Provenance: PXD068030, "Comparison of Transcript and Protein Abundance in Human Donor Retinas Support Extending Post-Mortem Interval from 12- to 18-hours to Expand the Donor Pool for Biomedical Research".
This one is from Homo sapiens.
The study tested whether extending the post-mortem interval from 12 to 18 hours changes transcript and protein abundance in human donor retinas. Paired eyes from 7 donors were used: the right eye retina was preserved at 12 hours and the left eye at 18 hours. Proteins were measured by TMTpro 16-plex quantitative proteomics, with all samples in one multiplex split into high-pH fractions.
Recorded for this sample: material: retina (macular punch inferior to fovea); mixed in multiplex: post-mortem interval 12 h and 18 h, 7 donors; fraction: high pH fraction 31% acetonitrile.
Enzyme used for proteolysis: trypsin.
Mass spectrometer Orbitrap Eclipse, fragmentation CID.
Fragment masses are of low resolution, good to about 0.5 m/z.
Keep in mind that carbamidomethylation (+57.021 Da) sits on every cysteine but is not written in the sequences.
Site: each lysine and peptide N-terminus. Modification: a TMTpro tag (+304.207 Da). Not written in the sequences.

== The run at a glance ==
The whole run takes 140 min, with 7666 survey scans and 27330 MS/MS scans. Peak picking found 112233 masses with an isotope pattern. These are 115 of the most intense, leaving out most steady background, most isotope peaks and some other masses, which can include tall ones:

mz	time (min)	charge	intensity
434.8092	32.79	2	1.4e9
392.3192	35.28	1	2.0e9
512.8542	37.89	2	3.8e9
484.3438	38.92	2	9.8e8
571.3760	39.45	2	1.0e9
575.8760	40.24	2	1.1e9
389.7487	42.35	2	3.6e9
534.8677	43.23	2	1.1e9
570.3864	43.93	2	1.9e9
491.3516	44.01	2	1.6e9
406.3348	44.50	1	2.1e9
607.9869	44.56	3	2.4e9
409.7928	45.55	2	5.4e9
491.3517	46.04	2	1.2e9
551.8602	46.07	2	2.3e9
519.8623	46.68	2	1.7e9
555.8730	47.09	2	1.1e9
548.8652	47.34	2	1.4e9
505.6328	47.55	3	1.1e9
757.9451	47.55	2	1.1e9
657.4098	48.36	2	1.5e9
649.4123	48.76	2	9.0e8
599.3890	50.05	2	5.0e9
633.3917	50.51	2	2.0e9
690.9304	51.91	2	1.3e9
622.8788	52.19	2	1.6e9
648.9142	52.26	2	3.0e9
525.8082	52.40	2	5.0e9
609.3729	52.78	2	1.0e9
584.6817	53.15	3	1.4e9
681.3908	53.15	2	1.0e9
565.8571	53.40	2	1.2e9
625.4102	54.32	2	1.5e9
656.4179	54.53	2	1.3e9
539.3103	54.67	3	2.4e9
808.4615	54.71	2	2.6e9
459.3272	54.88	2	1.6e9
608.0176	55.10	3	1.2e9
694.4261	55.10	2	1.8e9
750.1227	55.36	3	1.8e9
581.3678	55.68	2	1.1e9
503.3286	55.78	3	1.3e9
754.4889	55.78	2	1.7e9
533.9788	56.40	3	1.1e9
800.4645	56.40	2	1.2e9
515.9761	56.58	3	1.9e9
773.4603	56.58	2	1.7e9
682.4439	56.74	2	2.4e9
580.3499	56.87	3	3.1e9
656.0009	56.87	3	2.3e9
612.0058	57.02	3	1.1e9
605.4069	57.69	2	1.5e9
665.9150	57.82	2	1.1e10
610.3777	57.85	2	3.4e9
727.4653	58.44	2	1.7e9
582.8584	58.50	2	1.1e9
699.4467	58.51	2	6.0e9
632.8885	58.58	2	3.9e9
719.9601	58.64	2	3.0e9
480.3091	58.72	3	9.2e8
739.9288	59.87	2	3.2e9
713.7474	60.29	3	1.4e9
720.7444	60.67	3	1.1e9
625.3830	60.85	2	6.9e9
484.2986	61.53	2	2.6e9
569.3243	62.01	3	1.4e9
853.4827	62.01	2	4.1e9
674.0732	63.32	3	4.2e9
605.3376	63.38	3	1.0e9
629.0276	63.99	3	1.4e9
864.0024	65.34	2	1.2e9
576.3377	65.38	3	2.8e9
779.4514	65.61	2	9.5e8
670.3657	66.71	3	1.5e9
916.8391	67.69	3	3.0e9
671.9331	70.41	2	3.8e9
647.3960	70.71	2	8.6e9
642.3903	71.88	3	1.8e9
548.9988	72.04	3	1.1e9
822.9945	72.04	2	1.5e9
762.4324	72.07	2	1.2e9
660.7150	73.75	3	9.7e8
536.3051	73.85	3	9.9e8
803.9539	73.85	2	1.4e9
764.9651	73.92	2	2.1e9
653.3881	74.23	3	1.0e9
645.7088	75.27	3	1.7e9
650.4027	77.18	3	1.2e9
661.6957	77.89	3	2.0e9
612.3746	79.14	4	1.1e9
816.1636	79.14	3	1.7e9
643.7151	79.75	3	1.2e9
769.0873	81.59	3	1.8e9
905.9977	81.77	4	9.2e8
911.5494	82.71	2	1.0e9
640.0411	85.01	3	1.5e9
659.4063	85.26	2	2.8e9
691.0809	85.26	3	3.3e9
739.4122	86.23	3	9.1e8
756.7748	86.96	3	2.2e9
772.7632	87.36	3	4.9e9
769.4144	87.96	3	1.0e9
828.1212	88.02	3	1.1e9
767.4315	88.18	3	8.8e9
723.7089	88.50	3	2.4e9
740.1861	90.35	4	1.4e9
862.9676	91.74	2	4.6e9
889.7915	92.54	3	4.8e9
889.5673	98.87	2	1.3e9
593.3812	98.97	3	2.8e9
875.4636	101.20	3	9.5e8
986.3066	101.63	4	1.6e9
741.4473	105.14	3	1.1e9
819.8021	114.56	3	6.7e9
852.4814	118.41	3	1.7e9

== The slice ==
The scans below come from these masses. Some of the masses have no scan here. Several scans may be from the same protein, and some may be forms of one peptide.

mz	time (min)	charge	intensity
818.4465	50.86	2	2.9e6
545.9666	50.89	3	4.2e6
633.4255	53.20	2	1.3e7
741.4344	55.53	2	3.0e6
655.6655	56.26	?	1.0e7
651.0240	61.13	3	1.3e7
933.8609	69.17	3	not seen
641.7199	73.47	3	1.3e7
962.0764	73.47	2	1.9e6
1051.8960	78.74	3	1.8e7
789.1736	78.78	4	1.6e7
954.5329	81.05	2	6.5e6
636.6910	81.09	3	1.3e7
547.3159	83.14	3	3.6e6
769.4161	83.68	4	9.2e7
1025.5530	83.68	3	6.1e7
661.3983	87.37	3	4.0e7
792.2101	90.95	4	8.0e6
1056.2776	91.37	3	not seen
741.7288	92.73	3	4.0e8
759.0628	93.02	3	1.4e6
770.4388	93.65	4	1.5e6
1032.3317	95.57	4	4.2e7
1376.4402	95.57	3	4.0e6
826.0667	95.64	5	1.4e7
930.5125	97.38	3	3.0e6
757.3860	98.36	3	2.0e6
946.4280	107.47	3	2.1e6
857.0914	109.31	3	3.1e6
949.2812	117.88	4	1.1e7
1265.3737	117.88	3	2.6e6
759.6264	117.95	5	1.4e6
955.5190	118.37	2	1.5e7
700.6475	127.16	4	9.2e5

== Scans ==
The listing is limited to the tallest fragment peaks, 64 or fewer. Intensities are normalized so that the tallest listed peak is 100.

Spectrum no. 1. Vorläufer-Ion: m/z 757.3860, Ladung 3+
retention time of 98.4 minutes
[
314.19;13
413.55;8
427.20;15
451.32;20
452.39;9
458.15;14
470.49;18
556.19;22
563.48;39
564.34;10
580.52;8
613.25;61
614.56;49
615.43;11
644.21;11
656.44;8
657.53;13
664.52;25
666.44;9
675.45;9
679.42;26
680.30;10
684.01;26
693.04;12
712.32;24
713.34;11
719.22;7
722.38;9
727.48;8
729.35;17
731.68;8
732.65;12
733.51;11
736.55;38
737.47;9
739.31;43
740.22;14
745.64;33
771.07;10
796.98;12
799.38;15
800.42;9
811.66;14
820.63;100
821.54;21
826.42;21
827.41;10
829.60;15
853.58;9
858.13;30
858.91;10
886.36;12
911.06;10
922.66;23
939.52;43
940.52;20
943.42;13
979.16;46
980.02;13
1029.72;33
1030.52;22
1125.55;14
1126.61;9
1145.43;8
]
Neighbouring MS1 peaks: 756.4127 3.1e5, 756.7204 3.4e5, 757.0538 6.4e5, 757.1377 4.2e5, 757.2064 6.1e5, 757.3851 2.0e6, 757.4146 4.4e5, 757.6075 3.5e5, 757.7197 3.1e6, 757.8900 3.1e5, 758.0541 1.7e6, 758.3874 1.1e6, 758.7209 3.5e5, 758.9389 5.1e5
Assignment: FGAVFLWDSGSSVGEITGH
Assignment confidence: near certain
Source protein: WD repeat-containing protein 1 (WDR1, O75083)
Explained peaks: 820.63 (b13-H2O^2+) | 613.25 (y6) | 979.16 (b16^2+) | 939.52 (b6) | 563.48 (b7^2+) | 736.55 (b11^2+) | 1029.72 (b17^2+) | 858.13 (b14^2+) | 679.42 (b4) | 684.01 (b10-H2O^2+) | 664.52 (b9^2+) | 712.32 (y7) | 922.66 (b15^2+) | 556.19 (y5) | 826.42 (b5) | 940.52 (b6 isotope) | 427.20 (y4) | 799.38 (y8) | 829.60 (b13^2+) | 1125.55 (b7) | 314.19 (y3) | 943.42 (y10) | 886.36 (y9) | 693.04 (b10^2+) | 713.34 (y7 isotope) | 680.30 (b4 isotope) | 771.07 (b12-H2O^2+) | 827.41 (b5 isotope) | 1126.61 (b7 isotope) | 666.44 (y13^2+) | 800.42 (y8 isotope) | 727.48 (b11-H2O^2+) | 1145.43 (y12)

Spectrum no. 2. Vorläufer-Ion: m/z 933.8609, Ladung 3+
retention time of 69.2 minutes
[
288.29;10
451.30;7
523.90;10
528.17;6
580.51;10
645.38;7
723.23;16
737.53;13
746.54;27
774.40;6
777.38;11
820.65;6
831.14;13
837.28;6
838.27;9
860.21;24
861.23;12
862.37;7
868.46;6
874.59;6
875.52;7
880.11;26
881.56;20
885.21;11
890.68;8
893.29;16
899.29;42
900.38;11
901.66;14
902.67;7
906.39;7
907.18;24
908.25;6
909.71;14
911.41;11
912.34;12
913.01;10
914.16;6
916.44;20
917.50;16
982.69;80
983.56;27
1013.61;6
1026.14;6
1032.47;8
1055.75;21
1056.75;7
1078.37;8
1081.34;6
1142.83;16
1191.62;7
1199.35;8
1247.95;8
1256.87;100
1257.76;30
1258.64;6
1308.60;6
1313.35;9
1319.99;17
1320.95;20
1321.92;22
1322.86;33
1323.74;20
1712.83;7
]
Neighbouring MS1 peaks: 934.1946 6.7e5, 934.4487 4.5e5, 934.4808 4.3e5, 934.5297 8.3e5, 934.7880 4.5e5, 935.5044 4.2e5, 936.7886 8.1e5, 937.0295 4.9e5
Assignment: KPLVLCGDLNVAHEEIDLR
Assignment confidence: near certain
Source protein: DNA repair nuclease/redox regulator APEX1 (APEX1, P27695)
Explained peaks: 1256.87 (b17^2+) | 982.69 (y8) | 746.54 (b8^2+) | 860.21 (b10^2+) | 1319.99 (b6) | 1142.83 (b15^2+ or b5-NH3) | 909.71 (b11^2+) | 737.53 (b1) | 911.41 (y7) | 523.90 (b4^2+) | 580.51 (b5^2+) | 288.29 (y2) | 1313.35 (b18^2+) | 838.27 (b17^3+) | 1199.35 (b16^2+) | 1247.95 (b17-H2O^2+) | 1032.47 (y18^2+) | 1078.37 (b14^2+) | 645.38 (y5) | 1308.60 (y11) | 1013.61 (b13^2+) | 774.40 (y6) | 868.46 (y15-H2O^2+)

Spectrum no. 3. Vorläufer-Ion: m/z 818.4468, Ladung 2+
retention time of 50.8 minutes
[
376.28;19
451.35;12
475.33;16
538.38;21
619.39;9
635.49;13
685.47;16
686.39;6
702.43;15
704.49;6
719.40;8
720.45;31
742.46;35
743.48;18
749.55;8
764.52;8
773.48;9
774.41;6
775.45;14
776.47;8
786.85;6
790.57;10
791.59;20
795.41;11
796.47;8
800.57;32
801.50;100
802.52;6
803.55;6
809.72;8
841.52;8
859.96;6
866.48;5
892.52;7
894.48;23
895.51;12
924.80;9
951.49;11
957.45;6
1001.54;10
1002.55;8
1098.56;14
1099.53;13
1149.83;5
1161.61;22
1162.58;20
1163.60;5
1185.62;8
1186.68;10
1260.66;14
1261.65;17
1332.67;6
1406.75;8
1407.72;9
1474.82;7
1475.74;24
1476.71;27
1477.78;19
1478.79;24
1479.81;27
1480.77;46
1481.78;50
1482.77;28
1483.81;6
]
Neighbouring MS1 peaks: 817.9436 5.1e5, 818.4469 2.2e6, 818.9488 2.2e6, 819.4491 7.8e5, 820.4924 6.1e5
Assignment: AVCCVGFSK
Assignment confidence: near certain
Source protein: Echinoderm microtubule-associated protein-like 2 (EML2, O95834)
Explained peaks: 742.46 (y4) | 894.48 (b5) | 1161.61 (y7) | 538.38 (y2) | 1162.58 (y7 isotope) | 376.28 (b1) | 743.48 (y4 isotope) | 475.33 (b2) | 685.47 (y3) | 1260.66 (y8) | 1098.56 (b7) | 635.49 (b3) | 451.35 (y1) | 895.51 (b5 isotope) | 795.41 (b4) | 951.49 (b6) | 1001.54 (y6) | 809.72 (prec-H2O^2+) | 841.52 (y5) | 1185.62 (b8) | 1002.55 (y6 isotope) | 686.39 (y3 isotope) | 866.48 (a5)

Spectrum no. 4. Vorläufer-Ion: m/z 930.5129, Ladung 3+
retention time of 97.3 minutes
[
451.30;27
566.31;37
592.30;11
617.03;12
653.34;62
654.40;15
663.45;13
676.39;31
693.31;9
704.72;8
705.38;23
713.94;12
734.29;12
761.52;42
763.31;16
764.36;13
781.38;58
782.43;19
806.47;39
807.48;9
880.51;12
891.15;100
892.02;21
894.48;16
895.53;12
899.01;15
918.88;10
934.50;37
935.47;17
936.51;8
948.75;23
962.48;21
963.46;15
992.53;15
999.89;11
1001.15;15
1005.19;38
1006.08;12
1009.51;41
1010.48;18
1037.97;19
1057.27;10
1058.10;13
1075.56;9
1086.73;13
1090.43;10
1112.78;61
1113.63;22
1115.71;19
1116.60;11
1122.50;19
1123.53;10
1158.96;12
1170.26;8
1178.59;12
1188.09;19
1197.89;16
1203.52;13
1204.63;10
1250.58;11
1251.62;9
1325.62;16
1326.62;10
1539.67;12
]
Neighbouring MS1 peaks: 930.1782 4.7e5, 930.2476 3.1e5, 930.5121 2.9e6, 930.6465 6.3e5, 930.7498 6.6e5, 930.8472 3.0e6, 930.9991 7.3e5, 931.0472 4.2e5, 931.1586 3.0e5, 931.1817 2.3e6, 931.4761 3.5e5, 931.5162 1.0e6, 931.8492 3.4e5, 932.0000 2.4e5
Assignment: ESATLQPFFTLQLDIQSDK
Assignment confidence: near certain
Source protein: Ubiquitin carboxyl-terminal hydrolase 10 (USP10, Q14694)
Explained peaks: 891.15 (b13^2+) | 653.34 (y3) | 1112.78 (b17^2+) | 781.38 (y4) | 761.52 (b11-H2O^2+) | 1009.51 (y6) | 806.47 (b5 or y11^2+) | 1005.19 (b15^2+) | 566.31 (y2) | 934.50 (b6) | 451.30 (y1) | 948.75 (b14^2+) | 1122.50 (y7) | 782.43 (y4 isotope) | 1010.48 (y6 isotope) | 935.47 (b6 isotope) | 894.48 (y5) | 1325.62 (b9) | 654.40 (y3 isotope) | 992.53 (y14^2+ or y6-NH3) | 663.45 (b9^2+) | 1178.59 (b8 or y18^2+) | 713.94 (b10^2+) | 1539.67 (b11) | 1250.58 (y8) | 592.30 (b3) | 1123.53 (y7 isotope) | 1326.62 (b9 isotope) | 1251.62 (y8 isotope) | 693.31 (b4) | 1170.26 (b18^2+)

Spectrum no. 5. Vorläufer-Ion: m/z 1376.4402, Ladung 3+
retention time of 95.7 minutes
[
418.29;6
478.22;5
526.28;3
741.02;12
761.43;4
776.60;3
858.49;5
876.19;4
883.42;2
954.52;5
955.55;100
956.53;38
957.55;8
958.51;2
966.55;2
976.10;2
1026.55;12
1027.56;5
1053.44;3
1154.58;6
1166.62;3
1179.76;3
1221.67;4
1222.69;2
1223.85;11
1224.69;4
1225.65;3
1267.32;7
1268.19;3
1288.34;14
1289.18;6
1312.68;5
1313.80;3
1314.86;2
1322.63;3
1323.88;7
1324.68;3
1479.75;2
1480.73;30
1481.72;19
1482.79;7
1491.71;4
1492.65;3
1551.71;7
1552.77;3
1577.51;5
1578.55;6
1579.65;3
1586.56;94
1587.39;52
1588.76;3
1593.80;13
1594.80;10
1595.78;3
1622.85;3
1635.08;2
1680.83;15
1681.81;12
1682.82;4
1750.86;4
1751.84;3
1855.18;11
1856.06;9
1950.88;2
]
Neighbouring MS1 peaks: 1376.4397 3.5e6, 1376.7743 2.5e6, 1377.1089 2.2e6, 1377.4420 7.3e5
Assignment: LPPGVDPAAVTSALSPEGVLSIQAAPASAQAPPPAAAK as its M+1 isotope
Assignment confidence: near certain
Source protein: Heat shock protein beta-6 (HSPB6, O14558)
Explained peaks: 955.55 (y7) | 1586.56 (b31^2+) | 956.53 (y7 isotope) | 1480.73 (y13 or b13) | 1680.83 (b15) | 1288.34 (b24^2+) | 1593.80 (b14) | 1681.81 (b15 isotope) | 741.02 (y13^2+ or b13^2+) | 1026.55 (y8) | 1223.85 (y23^2+) | 1855.18 (y37^2+) | 1594.80 (b14 isotope) | 1267.32 (y24^2+) | 1551.71 (y14) | 418.29 (b1) | 1154.58 (y9) | 1027.56 (y8 isotope) | 478.22 (y7^2+) | 858.49 (y6) | 1312.68 (y11) | 761.43 (y5) | 1221.67 (b10) | 1750.86 (y16) | 776.60 (y14^2+) | 1751.84 (y16 isotope) | 1622.85 (y15) | 1552.77 (y14 isotope) | 1313.80 (y11 isotope) | 1179.76 (b22-H2O^2+) | 1322.63 (b11) | 883.42 (b6) | 1222.69 (b10 isotope) | 976.10 (y18^2+) | 1950.88 (y18)

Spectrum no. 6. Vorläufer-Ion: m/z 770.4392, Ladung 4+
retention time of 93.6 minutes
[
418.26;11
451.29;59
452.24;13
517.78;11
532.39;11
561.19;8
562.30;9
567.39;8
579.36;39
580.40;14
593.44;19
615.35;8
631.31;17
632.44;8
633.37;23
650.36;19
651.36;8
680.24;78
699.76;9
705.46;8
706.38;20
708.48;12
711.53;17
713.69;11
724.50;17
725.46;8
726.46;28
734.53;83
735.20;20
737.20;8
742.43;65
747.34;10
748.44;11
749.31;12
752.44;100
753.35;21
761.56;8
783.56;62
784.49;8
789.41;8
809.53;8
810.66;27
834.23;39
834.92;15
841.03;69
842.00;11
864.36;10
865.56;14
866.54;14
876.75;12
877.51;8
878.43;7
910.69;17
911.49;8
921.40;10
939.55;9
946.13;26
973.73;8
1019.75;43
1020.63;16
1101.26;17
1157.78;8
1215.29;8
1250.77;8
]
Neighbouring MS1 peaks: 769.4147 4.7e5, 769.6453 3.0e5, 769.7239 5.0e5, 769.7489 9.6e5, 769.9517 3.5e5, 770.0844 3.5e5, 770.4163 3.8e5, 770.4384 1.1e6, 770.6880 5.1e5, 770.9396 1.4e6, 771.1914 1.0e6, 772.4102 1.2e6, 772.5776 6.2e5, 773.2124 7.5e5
Assignment: EGFDPAIVKDPLFYLDAQK
Assignment confidence: near certain
Source protein: Long-chain fatty acid transport protein 4 (SLC27A4, Q6P1M0)
Explained peaks: 841.03 (b10^2+) | 783.56 (b9^2+) | 451.29 (y1) | 1019.75 (b13^2+) | 579.36 (y2) | 946.13 (b12^2+) | 633.37 (y3-NH3) | 650.36 (y3) | 1101.26 (b14^2+) | 580.40 (y2 isotope) | 452.24 (y1 isotope) | 748.44 (y4-NH3 or y10-H2O^2+) | 747.34 (y4-H2O) | 921.40 (b6) | 699.76 (y9^2+) | 562.30 (y2-NH3) | 1157.78 (b15^2+) | 1215.29 (b16^2+) | 973.73 (y11^2+) | 1250.77 (b17^2+)

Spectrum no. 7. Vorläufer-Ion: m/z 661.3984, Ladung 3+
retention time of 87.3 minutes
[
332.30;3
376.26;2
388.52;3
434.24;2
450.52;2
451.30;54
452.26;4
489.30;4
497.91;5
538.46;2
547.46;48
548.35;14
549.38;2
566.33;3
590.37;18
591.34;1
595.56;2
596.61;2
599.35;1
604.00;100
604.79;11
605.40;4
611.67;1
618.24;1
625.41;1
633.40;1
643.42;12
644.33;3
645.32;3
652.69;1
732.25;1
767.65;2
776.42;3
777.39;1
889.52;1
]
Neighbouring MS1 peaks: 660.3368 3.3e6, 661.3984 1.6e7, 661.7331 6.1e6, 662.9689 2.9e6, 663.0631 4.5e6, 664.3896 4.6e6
Assignment: VNFTVEVLLPDK
Assignment confidence: very likely
Source protein: SEC14-like protein 2 (SEC14L2, O76054)
Explained peaks: 604.00 (b8^2+) | 451.30 (y1) | 547.46 (b7^2+) | 497.91 (b6^2+) | 452.26 (y1 isotope) | 776.42 (y4) | 332.30 (y3^2+) | 645.32 (y3-H2O) | 566.33 (y2) | 376.26 (a1) | 777.39 (y4 isotope)

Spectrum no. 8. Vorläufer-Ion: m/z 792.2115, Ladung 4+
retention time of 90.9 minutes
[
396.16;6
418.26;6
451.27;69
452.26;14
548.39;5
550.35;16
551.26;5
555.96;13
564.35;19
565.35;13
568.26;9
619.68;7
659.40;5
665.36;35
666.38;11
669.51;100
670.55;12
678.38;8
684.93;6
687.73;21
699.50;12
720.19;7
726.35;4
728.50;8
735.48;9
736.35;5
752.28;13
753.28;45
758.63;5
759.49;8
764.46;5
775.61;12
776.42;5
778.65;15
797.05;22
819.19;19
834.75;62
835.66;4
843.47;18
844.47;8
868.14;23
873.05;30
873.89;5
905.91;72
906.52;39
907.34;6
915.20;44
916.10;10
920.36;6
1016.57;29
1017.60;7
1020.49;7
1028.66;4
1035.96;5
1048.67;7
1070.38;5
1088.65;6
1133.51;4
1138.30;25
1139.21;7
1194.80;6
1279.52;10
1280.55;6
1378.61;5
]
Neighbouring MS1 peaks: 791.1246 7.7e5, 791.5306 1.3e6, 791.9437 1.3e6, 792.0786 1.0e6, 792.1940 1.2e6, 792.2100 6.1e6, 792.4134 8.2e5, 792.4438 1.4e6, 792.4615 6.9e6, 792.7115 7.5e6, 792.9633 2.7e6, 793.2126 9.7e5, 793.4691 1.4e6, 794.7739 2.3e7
Assignment: APSVALPVAQVPTDPGHFSVLLDVK
Assignment confidence: very likely
Source protein: Heat shock protein beta-6 (HSPB6, O14558)
Explained peaks: 669.51 (b11^2+) | 451.27 (y1) | 915.20 (y14^2+) | 665.36 (y3) | 1138.30 (b20^2+) | 843.47 (b6) | 550.35 (y2) | 778.65 (y4) | 452.26 (y1 isotope) | 555.96 (b9^2+) | 666.38 (y3 isotope) | 844.47 (b6 isotope) | 759.49 (b13-H2O^2+) | 1088.65 (b19^2+) | 1194.80 (b21^2+) | 551.26 (y2 isotope) | 659.40 (b4) | 1028.66 (y16^2+)

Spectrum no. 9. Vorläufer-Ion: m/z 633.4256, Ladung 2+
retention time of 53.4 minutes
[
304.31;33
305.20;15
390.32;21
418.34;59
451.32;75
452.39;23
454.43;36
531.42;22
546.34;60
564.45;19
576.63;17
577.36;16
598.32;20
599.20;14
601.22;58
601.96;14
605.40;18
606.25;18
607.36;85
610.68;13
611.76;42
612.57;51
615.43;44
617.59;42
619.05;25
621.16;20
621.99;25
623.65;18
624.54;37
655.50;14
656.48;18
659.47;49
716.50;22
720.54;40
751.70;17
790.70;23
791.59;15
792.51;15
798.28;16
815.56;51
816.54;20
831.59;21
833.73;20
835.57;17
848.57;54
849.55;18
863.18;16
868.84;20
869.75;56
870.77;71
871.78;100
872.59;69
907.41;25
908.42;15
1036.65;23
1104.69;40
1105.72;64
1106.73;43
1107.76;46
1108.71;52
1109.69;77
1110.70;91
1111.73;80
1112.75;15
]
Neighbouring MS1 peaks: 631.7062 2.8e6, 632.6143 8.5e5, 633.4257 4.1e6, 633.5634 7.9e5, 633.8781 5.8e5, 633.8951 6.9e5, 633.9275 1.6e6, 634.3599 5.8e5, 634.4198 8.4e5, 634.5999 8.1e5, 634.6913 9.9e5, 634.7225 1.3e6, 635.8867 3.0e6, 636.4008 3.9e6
Assignment: IGALGVK
Assignment confidence: near certain
Source protein: Uncharacterized protein KIAA1755 (KIAA1755, Q5JYT7)
Explained peaks: 607.36 (y3) | 451.32 (y1) | 546.34 (b3) | 418.34 (b1) | 848.57 (y6) | 815.56 (b6) | 659.47 (b4) | 720.54 (y4) | 624.54 (prec-H2O^2+) | 452.39 (y1 isotope) | 716.50 (b5) | 831.59 (y6-NH3) | 390.32 (a1) | 816.54 (b6 isotope) | 849.55 (y6 isotope) | 791.59 (y5)

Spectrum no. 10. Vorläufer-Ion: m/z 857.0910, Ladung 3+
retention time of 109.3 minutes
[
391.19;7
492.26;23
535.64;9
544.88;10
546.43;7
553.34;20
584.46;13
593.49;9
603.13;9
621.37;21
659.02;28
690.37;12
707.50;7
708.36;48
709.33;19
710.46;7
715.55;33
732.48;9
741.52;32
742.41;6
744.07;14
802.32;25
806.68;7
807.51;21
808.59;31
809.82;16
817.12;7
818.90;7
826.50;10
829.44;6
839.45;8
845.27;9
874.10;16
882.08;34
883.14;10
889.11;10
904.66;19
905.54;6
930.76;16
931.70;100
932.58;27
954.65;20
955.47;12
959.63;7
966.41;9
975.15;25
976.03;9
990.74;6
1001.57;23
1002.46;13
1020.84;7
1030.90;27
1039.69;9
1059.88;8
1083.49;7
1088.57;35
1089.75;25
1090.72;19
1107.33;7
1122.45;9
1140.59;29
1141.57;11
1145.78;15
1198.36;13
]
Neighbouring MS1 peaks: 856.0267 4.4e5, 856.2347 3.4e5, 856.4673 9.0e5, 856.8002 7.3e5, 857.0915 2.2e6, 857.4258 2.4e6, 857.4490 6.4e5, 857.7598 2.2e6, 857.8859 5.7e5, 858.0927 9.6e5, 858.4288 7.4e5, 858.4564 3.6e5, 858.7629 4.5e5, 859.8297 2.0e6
Assignment: TFPGFFSPMLGEFVSETESR
Assignment confidence: near certain
Source protein: Fibrinogen alpha chain (FGA, P02671)
Explained peaks: 931.70 (b14^2+) | 708.36 (y6) | 1088.57 (b7) | 882.08 (b13^2+) | 715.55 (b10^2+) | 741.52 (y13^2+) | 808.59 (b12^2+) | 1140.59 (y10) | 1089.75 (b7 isotope) | 975.15 (b15^2+) | 492.26 (y4) | 1001.57 (b6) | 621.37 (y5) | 807.51 (y7) | 553.34 (b2) | 709.33 (y6 isotope) | 1145.78 (b18-H2O^2+) | 744.07 (b11^2+) | 1002.46 (b6 isotope) | 1198.36 (b19^2+) | 1141.57 (y10 isotope) | 826.50 (a5) | 1039.69 (b16^2+) | 1083.49 (y9) | 391.19 (y3) | 707.50 (b4)

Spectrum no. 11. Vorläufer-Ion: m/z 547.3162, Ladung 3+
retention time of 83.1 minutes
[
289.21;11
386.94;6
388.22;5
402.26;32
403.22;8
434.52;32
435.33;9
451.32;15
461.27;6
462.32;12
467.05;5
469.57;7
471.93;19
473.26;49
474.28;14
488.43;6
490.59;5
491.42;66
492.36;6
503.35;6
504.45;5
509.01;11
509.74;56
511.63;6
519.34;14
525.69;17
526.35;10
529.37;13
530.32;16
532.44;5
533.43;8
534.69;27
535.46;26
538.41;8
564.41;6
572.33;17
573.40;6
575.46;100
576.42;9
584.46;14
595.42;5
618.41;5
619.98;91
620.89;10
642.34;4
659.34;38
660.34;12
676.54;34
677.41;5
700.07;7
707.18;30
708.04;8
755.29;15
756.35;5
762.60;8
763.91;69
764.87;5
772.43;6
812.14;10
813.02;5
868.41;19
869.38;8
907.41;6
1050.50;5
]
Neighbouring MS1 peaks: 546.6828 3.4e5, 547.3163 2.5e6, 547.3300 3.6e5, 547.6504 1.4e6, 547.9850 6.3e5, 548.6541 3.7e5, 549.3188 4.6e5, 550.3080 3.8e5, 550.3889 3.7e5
Assignment: YATDLLSVALNR
Assignment confidence: near certain
Source protein: 3-keto-steroid reductase/17-beta-hydroxysteroid dehydrogenase 7 (HSD17B7, P56937)
Explained peaks: 575.46 (b8-H2O^2+) | 619.98 (b9^2+) | 491.42 (b6^2+) | 473.26 (y4) | 659.34 (y6) | 676.54 (b10^2+) | 402.26 (y3) | 534.69 (b7^2+) | 868.41 (b5) | 572.33 (y5) | 755.29 (b4) | 584.46 (b8^2+) | 474.28 (y4 isotope) | 660.34 (y6 isotope) | 289.21 (y2) | 869.38 (b5 isotope) | 403.22 (y3 isotope) | 386.94 (y7^2+) | 772.43 (y7) | 573.40 (y5 isotope) | 756.35 (b4 isotope) | 642.34 (y6-NH3)

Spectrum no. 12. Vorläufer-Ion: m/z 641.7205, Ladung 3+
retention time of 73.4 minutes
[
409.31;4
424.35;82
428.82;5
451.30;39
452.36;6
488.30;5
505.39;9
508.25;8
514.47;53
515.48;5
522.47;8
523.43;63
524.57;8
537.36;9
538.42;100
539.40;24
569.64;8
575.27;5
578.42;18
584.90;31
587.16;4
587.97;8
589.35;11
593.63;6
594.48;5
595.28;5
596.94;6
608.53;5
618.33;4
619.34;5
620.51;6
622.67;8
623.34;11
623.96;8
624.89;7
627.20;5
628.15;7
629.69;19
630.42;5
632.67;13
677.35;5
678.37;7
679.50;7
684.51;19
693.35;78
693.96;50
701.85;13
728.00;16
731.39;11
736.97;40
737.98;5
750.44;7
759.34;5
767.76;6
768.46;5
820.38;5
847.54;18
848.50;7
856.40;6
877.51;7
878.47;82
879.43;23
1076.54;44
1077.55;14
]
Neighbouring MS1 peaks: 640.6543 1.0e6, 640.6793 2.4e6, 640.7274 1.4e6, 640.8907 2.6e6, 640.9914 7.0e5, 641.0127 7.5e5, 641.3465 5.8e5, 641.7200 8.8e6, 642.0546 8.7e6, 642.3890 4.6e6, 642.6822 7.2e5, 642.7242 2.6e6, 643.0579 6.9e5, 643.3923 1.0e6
Assignment: TVPEFPTPLVSK
Assignment confidence: near certain
Source protein: Inward rectifier potassium channel 13 (KCNJ13, O60928)
Explained peaks: 538.42 (y2) | 878.47 (b5) | 424.35 (y5^2+) | 693.35 (b10^2+) | 523.43 (y7^2+) | 1076.54 (b7) | 736.97 (b11^2+) | 451.30 (y1) | 539.40 (y2 isotope) | 879.43 (b5 isotope) | 684.51 (b10-H2O^2+) | 578.42 (b8-H2O^2+) | 847.54 (y5) | 728.00 (b11-H2O^2+) | 1077.55 (b7 isotope) | 731.39 (b4) | 505.39 (b2) | 848.50 (y5 isotope) | 750.44 (y4) | 452.36 (y1 isotope) | 596.94 (y8^2+) | 759.34 (y11^2+)

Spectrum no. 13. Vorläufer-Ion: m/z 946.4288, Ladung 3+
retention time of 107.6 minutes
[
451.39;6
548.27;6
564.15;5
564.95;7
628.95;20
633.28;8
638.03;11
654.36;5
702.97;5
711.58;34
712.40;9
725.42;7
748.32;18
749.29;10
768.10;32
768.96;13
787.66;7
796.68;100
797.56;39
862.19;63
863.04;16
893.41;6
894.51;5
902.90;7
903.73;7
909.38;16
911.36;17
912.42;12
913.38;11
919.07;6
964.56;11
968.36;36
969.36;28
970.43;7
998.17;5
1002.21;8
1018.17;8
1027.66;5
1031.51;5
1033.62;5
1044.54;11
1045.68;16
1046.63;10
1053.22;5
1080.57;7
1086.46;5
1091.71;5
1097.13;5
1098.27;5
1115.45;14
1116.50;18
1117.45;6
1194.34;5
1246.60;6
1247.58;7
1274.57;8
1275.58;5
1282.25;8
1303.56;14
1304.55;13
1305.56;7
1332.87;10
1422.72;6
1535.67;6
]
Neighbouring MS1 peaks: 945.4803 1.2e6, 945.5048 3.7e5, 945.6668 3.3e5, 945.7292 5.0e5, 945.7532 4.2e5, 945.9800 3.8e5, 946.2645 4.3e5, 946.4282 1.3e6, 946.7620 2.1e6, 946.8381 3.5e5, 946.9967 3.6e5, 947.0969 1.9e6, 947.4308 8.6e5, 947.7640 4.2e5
Assignment: DYAASTMTEFLGMFGYDDQNTR
Assignment confidence: near certain
Source protein: Zinc finger protein castor homolog 1 (CASZ1, Q86V15)
Explained peaks: 796.68 (b12^2+) | 862.19 (b13^2+) | 968.36 (y8) | 711.58 (b10^2+) | 768.10 (b11^2+) | 969.36 (y8 isotope) | 748.32 (y6) | 911.36 (y7) | 1045.68 (b16^2+) | 1115.45 (y9) | 1303.56 (y11) | 1304.55 (y11 isotope) | 912.42 (y7 isotope) | 1044.54 (b7) | 749.29 (y6 isotope) | 1274.57 (b9) | 633.28 (y5) | 725.42 (b4) | 893.41 (y7-H2O) | 654.36 (b3) | 1275.58 (b9 isotope)

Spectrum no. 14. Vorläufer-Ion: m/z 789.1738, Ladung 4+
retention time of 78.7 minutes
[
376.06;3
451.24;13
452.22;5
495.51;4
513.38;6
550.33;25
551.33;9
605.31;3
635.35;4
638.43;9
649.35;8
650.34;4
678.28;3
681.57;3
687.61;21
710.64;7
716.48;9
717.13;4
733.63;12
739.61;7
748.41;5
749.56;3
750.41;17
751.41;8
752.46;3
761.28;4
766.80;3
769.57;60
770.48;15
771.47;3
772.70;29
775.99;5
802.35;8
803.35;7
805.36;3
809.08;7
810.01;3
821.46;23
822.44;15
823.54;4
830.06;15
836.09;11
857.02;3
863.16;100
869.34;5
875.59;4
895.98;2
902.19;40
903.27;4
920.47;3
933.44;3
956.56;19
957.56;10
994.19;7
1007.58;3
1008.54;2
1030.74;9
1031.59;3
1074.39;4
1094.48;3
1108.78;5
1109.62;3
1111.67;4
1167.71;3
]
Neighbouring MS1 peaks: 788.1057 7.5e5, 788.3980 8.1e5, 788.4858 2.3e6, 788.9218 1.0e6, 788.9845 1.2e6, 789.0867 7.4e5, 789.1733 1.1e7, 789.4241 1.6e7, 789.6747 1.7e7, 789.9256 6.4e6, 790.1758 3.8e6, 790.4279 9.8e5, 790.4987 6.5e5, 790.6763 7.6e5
Assignment: SENLGQGDKPDYFSSVATVVYLR
Assignment confidence: near certain
Source protein: Replication protein A 70 kDa DNA-binding subunit (RPA1, P27694)
Explained peaks: 769.57 (b9^2+) | 550.33 (y4) | 821.46 (y7) | 750.41 (y6) | 822.44 (y7 isotope) | 451.24 (y3) | 551.33 (y4 isotope) | 1030.74 (b13^2+) | 649.35 (y5) | 748.41 (b4) | 452.22 (y3 isotope) | 635.35 (b3) | 650.34 (y5 isotope) | 875.59 (b11^2+) | 805.36 (b5) | 933.44 (b6) | 920.47 (y8) | 1007.58 (y9) | 749.56 (b4 isotope)

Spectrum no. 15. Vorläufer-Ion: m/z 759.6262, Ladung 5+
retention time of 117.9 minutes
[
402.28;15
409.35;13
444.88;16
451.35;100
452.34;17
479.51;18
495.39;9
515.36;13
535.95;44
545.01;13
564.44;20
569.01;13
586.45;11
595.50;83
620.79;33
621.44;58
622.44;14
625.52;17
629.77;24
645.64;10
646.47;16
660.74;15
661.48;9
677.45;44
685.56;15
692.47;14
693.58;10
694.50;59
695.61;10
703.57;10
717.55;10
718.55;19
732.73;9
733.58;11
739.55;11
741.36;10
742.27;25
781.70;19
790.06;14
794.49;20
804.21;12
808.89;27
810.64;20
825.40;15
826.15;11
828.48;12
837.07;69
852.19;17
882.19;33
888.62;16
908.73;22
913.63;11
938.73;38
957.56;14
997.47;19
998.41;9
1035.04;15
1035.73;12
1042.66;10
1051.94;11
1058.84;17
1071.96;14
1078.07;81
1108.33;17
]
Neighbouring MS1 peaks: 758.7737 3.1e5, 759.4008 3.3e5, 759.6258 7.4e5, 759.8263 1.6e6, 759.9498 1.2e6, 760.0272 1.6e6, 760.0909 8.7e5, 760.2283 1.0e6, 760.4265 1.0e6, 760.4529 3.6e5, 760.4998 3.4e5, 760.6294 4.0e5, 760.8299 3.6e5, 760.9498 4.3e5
Assignment: LTAQVASLTSELTTLNATIQQQDQELAGLK
Assignment confidence: very likely
Source protein: Nuclear mitotic apparatus protein 1 (NUMA1, Q14980)
Explained peaks: 451.35 (y1) | 595.50 (b9^2+) | 621.44 (y3) | 564.44 (y2) | 718.55 (b4) | 452.34 (y1 isotope) | 888.62 (b6) | 622.44 (y3 isotope) | 957.56 (b7-H2O) | 692.47 (y4)

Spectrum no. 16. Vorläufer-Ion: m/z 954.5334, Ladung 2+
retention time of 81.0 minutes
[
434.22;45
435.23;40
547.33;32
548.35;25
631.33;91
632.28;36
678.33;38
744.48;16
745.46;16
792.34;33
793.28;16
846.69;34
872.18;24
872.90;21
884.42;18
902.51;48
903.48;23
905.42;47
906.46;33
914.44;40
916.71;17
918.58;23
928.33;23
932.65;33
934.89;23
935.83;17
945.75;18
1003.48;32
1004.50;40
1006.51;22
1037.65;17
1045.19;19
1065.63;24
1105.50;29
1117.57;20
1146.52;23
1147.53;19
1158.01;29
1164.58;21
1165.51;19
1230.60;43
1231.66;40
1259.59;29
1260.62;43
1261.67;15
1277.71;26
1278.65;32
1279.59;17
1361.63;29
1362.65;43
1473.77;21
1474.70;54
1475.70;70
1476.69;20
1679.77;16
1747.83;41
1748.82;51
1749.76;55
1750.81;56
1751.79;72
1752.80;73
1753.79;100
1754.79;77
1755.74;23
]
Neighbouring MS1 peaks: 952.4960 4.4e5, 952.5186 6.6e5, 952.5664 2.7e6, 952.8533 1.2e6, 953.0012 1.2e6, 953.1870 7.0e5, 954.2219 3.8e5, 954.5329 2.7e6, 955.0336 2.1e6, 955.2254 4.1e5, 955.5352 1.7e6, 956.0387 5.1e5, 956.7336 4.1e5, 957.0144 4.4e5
Assignment: ELMNLTGTIPVPYR
Assignment confidence: near certain
Source protein: Tumor susceptibility gene 101 protein (TSG101, Q99816)
Explained peaks: 631.33 (y5) | 1474.70 (y13) | 902.51 (y8) | 905.42 (b5) | 434.22 (b1) | 1260.62 (b9-NH3) | 1230.60 (y11) | 1231.66 (y11 isotope) | 435.23 (y3) | 678.33 (b3) | 632.28 (y5 isotope) | 906.46 (b5 isotope) | 792.34 (b4) | 1003.48 (y9) | 547.33 (b2) | 1361.63 (y12) | 1259.59 (b9-H2O) | 1277.71 (b9) | 1146.52 (b8-H2O) | 903.48 (y8 isotope) | 1006.51 (b6) | 1473.77 (b11) | 1164.58 (b8) | 1165.51 (b8 isotope) | 945.75 (prec-H2O^2+) | 884.42 (y8-H2O) | 744.48 (y6) | 793.28 (b4 isotope) | 1261.67 (b9-NH3 isotope)

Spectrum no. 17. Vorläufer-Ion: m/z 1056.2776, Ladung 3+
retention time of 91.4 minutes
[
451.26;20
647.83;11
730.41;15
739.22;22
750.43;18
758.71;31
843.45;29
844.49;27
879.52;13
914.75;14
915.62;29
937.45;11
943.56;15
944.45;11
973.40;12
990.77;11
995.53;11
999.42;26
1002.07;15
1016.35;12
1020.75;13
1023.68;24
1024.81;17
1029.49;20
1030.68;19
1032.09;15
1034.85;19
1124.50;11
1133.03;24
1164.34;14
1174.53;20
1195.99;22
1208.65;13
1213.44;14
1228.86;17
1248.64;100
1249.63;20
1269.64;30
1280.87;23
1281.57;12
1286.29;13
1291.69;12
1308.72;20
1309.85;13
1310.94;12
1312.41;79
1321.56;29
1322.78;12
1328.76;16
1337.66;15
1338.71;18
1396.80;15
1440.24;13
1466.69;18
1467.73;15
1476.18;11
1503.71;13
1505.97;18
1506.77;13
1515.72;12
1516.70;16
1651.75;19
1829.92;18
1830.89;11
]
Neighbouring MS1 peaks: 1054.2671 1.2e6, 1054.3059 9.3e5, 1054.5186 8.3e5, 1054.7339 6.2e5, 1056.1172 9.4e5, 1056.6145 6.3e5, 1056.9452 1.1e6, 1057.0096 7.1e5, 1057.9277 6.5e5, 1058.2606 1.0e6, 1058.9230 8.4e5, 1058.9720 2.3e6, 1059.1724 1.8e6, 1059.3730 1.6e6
Assignment: APSVALPVAQVPTDPGHFSVLLDVK as its M+1 isotope
Assignment confidence: toss-up
Source protein: Heat shock protein beta-6 (HSPB6, O14558), if the peptide is right
Explained peaks: 758.71 (y11^2+) | 843.45 (b6) | 451.26 (y1) | 1308.72 (b23^2+) | 1337.66 (b11) | 730.41 (b5) | 1515.72 (y11) | 990.77 (y6)

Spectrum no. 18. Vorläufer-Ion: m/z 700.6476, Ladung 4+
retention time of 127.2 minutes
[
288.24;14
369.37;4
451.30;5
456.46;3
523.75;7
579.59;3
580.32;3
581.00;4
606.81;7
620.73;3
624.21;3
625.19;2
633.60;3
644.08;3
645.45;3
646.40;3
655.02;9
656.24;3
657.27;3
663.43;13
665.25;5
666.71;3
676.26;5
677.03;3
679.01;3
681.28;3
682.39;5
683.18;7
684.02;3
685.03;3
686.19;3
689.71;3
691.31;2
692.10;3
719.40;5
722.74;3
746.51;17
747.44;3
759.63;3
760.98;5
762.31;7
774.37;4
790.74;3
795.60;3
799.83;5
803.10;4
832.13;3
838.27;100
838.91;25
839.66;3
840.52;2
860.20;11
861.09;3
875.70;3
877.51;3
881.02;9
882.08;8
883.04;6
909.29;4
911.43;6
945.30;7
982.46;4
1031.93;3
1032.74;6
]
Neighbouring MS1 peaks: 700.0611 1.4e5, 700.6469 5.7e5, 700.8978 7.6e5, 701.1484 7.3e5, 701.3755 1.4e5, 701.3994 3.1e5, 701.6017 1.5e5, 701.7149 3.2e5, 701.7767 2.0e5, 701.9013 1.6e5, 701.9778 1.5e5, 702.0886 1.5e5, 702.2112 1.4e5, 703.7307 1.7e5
Same neutral mass as scan 2, in a different charge state, but 58 min later. Recurring here: that scan's b8^2+, b10^2+, b17^3+, y2, y5, y6, y7 and y8.
Assignment: KPLVLCGDLNVAHEEIDLR
Assignment confidence: near certain
Source protein: DNA repair nuclease/redox regulator APEX1 (APEX1, P27695)
Explained peaks: 838.27 (b17^3+) | 746.51 (b8^2+) | 288.24 (y2) | 860.20 (b10^2+) | 655.02 (y11^2+) | 911.43 (y7) | 774.37 (y6) | 982.46 (y8) | 645.45 (y5)

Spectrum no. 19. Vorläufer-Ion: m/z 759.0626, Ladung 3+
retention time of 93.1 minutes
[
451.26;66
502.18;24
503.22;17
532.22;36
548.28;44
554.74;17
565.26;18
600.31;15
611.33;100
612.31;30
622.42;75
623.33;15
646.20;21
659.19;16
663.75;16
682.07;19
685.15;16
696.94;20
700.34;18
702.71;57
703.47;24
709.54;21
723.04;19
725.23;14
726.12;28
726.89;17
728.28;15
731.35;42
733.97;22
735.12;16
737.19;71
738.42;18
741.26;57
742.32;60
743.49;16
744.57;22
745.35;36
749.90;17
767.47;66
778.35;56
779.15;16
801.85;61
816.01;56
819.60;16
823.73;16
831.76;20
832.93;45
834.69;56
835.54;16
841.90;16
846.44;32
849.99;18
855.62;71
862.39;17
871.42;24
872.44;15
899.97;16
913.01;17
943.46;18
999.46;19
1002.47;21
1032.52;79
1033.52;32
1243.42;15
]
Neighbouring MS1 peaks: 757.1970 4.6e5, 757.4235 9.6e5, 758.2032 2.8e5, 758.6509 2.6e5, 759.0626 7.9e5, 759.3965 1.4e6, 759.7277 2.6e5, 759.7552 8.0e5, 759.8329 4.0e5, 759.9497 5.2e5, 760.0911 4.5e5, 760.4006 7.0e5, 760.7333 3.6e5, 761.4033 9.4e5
Assignment: LLAEDWPFGAEMCK
Assignment confidence: near certain
Source protein: Endothelin receptor type B (EDNRB, P24530)
Explained peaks: 611.33 (y2) | 1032.52 (b6) | 622.42 (y8^2+) | 451.26 (y1) | 767.47 (b11^2+) | 742.32 (y3) | 702.71 (b10^2+) | 832.93 (b12^2+) | 731.35 (b4) | 846.44 (b5) | 1033.52 (b6 isotope) | 612.31 (y2 isotope) | 871.42 (y4) | 999.46 (y6) | 913.01 (b13^2+) | 743.49 (y3 isotope) | 872.44 (y4 isotope)

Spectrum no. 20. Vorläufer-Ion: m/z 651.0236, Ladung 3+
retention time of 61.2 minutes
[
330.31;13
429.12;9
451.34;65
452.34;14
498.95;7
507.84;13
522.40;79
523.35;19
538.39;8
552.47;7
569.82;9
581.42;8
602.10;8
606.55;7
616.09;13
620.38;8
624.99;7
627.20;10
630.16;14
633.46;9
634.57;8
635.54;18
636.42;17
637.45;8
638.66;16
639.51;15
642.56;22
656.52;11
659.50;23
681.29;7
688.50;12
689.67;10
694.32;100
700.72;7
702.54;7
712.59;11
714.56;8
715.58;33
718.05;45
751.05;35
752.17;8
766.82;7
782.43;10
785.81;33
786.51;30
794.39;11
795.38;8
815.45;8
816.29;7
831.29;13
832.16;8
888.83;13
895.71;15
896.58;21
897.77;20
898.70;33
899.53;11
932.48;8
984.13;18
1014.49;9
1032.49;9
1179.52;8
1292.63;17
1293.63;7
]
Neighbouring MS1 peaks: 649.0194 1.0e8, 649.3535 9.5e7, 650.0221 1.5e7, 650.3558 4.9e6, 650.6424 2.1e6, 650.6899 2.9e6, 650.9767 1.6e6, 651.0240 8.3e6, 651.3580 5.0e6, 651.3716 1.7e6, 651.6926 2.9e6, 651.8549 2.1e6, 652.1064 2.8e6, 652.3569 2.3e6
Assignment: FDNTYSFIHAK
Assignment confidence: near certain
Source protein: SEC14-like protein 2 (SEC14L2, O76054)
Explained peaks: 522.40 (y2) | 451.34 (y1) | 751.05 (b10^2+) | 715.58 (b9^2+) | 659.50 (y3) | 523.35 (y2 isotope) | 1292.63 (b8) | 507.84 (b6-H2O^2+) | 330.31 (y3^2+ or y6-H2O^3+) | 782.43 (b4) | 1032.49 (b6) | 1014.49 (b6-H2O) | 581.42 (b7-H2O^2+) | 1179.52 (b7) | 681.29 (b3) | 1293.63 (b8 isotope)

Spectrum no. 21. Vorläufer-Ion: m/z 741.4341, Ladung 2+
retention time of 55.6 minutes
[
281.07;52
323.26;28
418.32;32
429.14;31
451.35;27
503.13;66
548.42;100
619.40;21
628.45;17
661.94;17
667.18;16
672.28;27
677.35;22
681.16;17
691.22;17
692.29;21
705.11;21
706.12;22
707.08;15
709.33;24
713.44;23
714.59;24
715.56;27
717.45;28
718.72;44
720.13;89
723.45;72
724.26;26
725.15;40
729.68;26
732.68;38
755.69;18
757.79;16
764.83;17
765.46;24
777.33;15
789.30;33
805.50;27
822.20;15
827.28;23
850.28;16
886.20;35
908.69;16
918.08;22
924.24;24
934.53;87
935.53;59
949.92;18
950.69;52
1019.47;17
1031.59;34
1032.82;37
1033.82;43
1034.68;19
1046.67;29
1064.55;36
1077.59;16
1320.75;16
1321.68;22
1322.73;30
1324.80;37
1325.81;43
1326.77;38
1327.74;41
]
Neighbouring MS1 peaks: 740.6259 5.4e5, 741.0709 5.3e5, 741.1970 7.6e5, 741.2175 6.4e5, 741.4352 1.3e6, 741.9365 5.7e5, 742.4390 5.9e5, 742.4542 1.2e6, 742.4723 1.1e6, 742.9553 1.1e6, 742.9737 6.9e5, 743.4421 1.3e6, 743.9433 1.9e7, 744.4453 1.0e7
Assignment: LSNWEPK
Assignment confidence: very likely
Source protein: Baculoviral IAP repeat-containing protein 2 (BIRC2, Q13490) (or a close relative)
Explained peaks: 548.42 (y2) | 934.53 (b5) | 935.53 (b5 isotope) | 732.68 (prec-H2O^2+) | 1064.55 (y6) | 1031.59 (b6) | 418.32 (b1) | 451.35 (y1) | 805.50 (b4) | 677.35 (y3) | 619.40 (b3)

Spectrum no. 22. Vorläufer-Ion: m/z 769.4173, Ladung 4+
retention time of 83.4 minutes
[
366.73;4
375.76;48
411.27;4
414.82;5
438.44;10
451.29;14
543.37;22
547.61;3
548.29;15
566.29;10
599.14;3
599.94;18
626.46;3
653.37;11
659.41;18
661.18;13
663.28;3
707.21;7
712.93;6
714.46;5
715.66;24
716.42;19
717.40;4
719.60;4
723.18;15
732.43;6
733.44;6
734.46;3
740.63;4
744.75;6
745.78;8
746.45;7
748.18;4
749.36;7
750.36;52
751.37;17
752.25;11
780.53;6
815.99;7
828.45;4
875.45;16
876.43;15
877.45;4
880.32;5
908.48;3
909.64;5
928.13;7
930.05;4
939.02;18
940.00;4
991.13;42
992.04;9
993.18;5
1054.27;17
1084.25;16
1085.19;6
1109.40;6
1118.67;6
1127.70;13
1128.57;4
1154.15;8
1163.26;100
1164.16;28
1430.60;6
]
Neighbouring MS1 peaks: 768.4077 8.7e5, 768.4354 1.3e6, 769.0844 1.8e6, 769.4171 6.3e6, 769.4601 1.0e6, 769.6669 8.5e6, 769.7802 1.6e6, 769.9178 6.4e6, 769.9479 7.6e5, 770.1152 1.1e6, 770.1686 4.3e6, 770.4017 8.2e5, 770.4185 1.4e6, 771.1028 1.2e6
Assignment: LPAELQELPGLSHQYWSAPSDK
Assignment confidence: near certain
Source protein: DNA repair nuclease/redox regulator APEX1 (APEX1, P27695)
Explained peaks: 1163.26 (b18^2+) | 750.36 (y4) | 375.76 (y4^2+) | 991.13 (b15^2+) | 543.37 (b7^2+) | 939.02 (y14^2+) | 599.94 (b8^2+) | 751.37 (y4 isotope) | 1084.25 (b16^2+) | 548.29 (y2-H2O or y7^2+) | 451.29 (y1) | 1127.70 (b17^2+) | 653.37 (y3) | 566.29 (y2) | 1154.15 (b18-H2O^2+) | 1118.67 (b17-H2O^2+) | 732.43 (y4-H2O) | 909.64 (b14^2+) | 828.45 (b5) | 930.05 (y14-H2O^2+) | 411.27 (y5^2+) | 908.48 (y6)

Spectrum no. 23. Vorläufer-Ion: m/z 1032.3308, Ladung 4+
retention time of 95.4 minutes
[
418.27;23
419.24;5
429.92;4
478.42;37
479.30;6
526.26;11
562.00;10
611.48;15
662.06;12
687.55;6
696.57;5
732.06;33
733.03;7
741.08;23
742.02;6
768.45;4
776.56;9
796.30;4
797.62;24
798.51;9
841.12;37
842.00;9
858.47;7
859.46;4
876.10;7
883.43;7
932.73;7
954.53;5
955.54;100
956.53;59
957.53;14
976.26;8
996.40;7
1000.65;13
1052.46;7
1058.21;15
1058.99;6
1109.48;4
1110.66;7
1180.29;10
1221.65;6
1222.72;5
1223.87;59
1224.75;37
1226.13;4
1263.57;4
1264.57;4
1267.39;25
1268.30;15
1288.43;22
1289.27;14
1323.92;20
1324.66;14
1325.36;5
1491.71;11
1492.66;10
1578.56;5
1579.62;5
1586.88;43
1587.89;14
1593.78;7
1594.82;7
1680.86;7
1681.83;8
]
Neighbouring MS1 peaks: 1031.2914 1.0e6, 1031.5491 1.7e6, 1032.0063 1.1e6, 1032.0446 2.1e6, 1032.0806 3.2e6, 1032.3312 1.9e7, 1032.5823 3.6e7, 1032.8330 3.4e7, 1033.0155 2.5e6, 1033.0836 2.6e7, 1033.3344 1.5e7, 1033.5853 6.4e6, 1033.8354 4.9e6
Assignment: LPPGVDPAAVTSALSPEGVLSIQAAPASAQAPPPAAAK
Assignment confidence: very likely
Source protein: Heat shock protein beta-6 (HSPB6, O14558)
Explained peaks: 955.54 (y7) | 1223.87 (y23^2+) | 956.53 (y7 isotope) | 841.12 (b15^2+) | 478.42 (y7^2+) | 1267.39 (y24^2+) | 797.62 (b14^2+) | 418.27 (b1) | 741.08 (y13^2+ or b13^2+) | 1288.43 (b24^2+) | 1323.92 (y25^2+ or b25^2+) | 611.48 (b10^2+) | 662.06 (b11^2+) | 562.00 (b9^2+) | 776.56 (y14^2+) | 976.26 (y18^2+) | 1681.83 (b15 isotope) | 1594.82 (b14 isotope) | 883.43 (b6) | 1593.78 (b14) | 932.73 (y17^2+) | 876.10 (y16^2+) | 1110.66 (y21^2+) | 858.47 (y6) | 1680.86 (b15) | 1221.65 (b10) | 1222.72 (b10 isotope) | 419.24 (b1 isotope) | 429.92 (y6^2+) | 768.45 (b5) | 859.46 (y6 isotope)

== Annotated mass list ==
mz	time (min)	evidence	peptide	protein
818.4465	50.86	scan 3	AVCCVGFSK	EML2
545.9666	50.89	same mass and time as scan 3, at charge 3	AVCCVGFSK	EML2
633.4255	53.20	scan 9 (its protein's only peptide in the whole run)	IGALGVK	KIAA1755 (rests on one peptide)
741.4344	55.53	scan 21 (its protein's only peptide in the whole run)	LSNWEPK	BIRC2 (or a close relative) (rests on one peptide)
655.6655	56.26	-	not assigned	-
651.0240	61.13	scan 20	FDNTYSFIHAK	SEC14L2
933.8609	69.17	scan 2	KPLVLCGDLNVAHEEIDLR	APEX1
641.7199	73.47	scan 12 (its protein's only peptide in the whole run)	TVPEFPTPLVSK	KCNJ13 (rests on one peptide)
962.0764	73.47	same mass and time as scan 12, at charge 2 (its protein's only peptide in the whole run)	TVPEFPTPLVSK	KCNJ13 (rests on one peptide)
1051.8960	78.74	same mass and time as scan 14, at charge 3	SENLGQGDKPDYFSSVATVVYLR	RPA1
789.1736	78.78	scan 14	SENLGQGDKPDYFSSVATVVYLR	RPA1
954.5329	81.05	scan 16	ELMNLTGTIPVPYR	TSG101
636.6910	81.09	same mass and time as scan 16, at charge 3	ELMNLTGTIPVPYR	TSG101
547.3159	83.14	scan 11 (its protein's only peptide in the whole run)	YATDLLSVALNR	HSD17B7 (rests on one peptide)
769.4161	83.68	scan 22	LPAELQELPGLSHQYWSAPSDK	APEX1
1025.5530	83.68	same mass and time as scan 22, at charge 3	LPAELQELPGLSHQYWSAPSDK	APEX1
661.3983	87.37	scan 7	VNFTVEVLLPDK	SEC14L2
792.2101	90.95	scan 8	APSVALPVAQVPTDPGHFSVLLDVK	HSPB6
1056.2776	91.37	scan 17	APSVALPVAQVPTDPGHFSVLLDVK as its M+1 isotope (uncertain)	HSPB6, if the peptide is right
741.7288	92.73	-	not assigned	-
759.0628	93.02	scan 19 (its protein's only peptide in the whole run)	LLAEDWPFGAEMCK	EDNRB (rests on one peptide)
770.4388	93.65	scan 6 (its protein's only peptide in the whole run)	EGFDPAIVKDPLFYLDAQK	SLC27A4 (rests on one peptide)
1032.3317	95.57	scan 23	LPPGVDPAAVTSALSPEGVLSIQAAPASAQAPPPAAAK	HSPB6
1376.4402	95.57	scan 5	LPPGVDPAAVTSALSPEGVLSIQAAPASAQAPPPAAAK as its M+1 isotope	HSPB6
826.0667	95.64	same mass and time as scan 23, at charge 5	LPPGVDPAAVTSALSPEGVLSIQAAPASAQAPPPAAAK	HSPB6
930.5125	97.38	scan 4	ESATLQPFFTLQLDIQSDK	USP10
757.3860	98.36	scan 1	FGAVFLWDSGSSVGEITGH	WDR1
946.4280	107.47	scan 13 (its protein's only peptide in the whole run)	DYAASTMTEFLGMFGYDDQNTR	CASZ1 (rests on one peptide)
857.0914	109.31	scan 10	TFPGFFSPMLGEFVSETESR	FGA
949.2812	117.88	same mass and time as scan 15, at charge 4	LTAQVASLTSELTTLNATIQQQDQELAGLK	NUMA1
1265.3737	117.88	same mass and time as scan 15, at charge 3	LTAQVASLTSELTTLNATIQQQDQELAGLK	NUMA1
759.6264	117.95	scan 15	LTAQVASLTSELTTLNATIQQQDQELAGLK	NUMA1
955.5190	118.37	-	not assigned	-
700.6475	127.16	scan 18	KPLVLCGDLNVAHEEIDLR	APEX1

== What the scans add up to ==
- Scans 2, 18 and 22: 2 peptides of DNA repair nuclease/redox regulator APEX1 (APEX1, P27695). These scans cover residues 104-125 and 203-221 of its 318 residues.
- Scans 5, 8 and 23: 2 peptides of Heat shock protein beta-6 (HSPB6, O14558). These scans cover residues 57-81 and 123-160 of its 160 residues. Scan 17 may belong here too.
- Scans 7 and 20: 2 peptides of SEC14-like protein 2 (SEC14L2, O76054). These scans cover residues 365-375 and 377-388 of its 403 residues.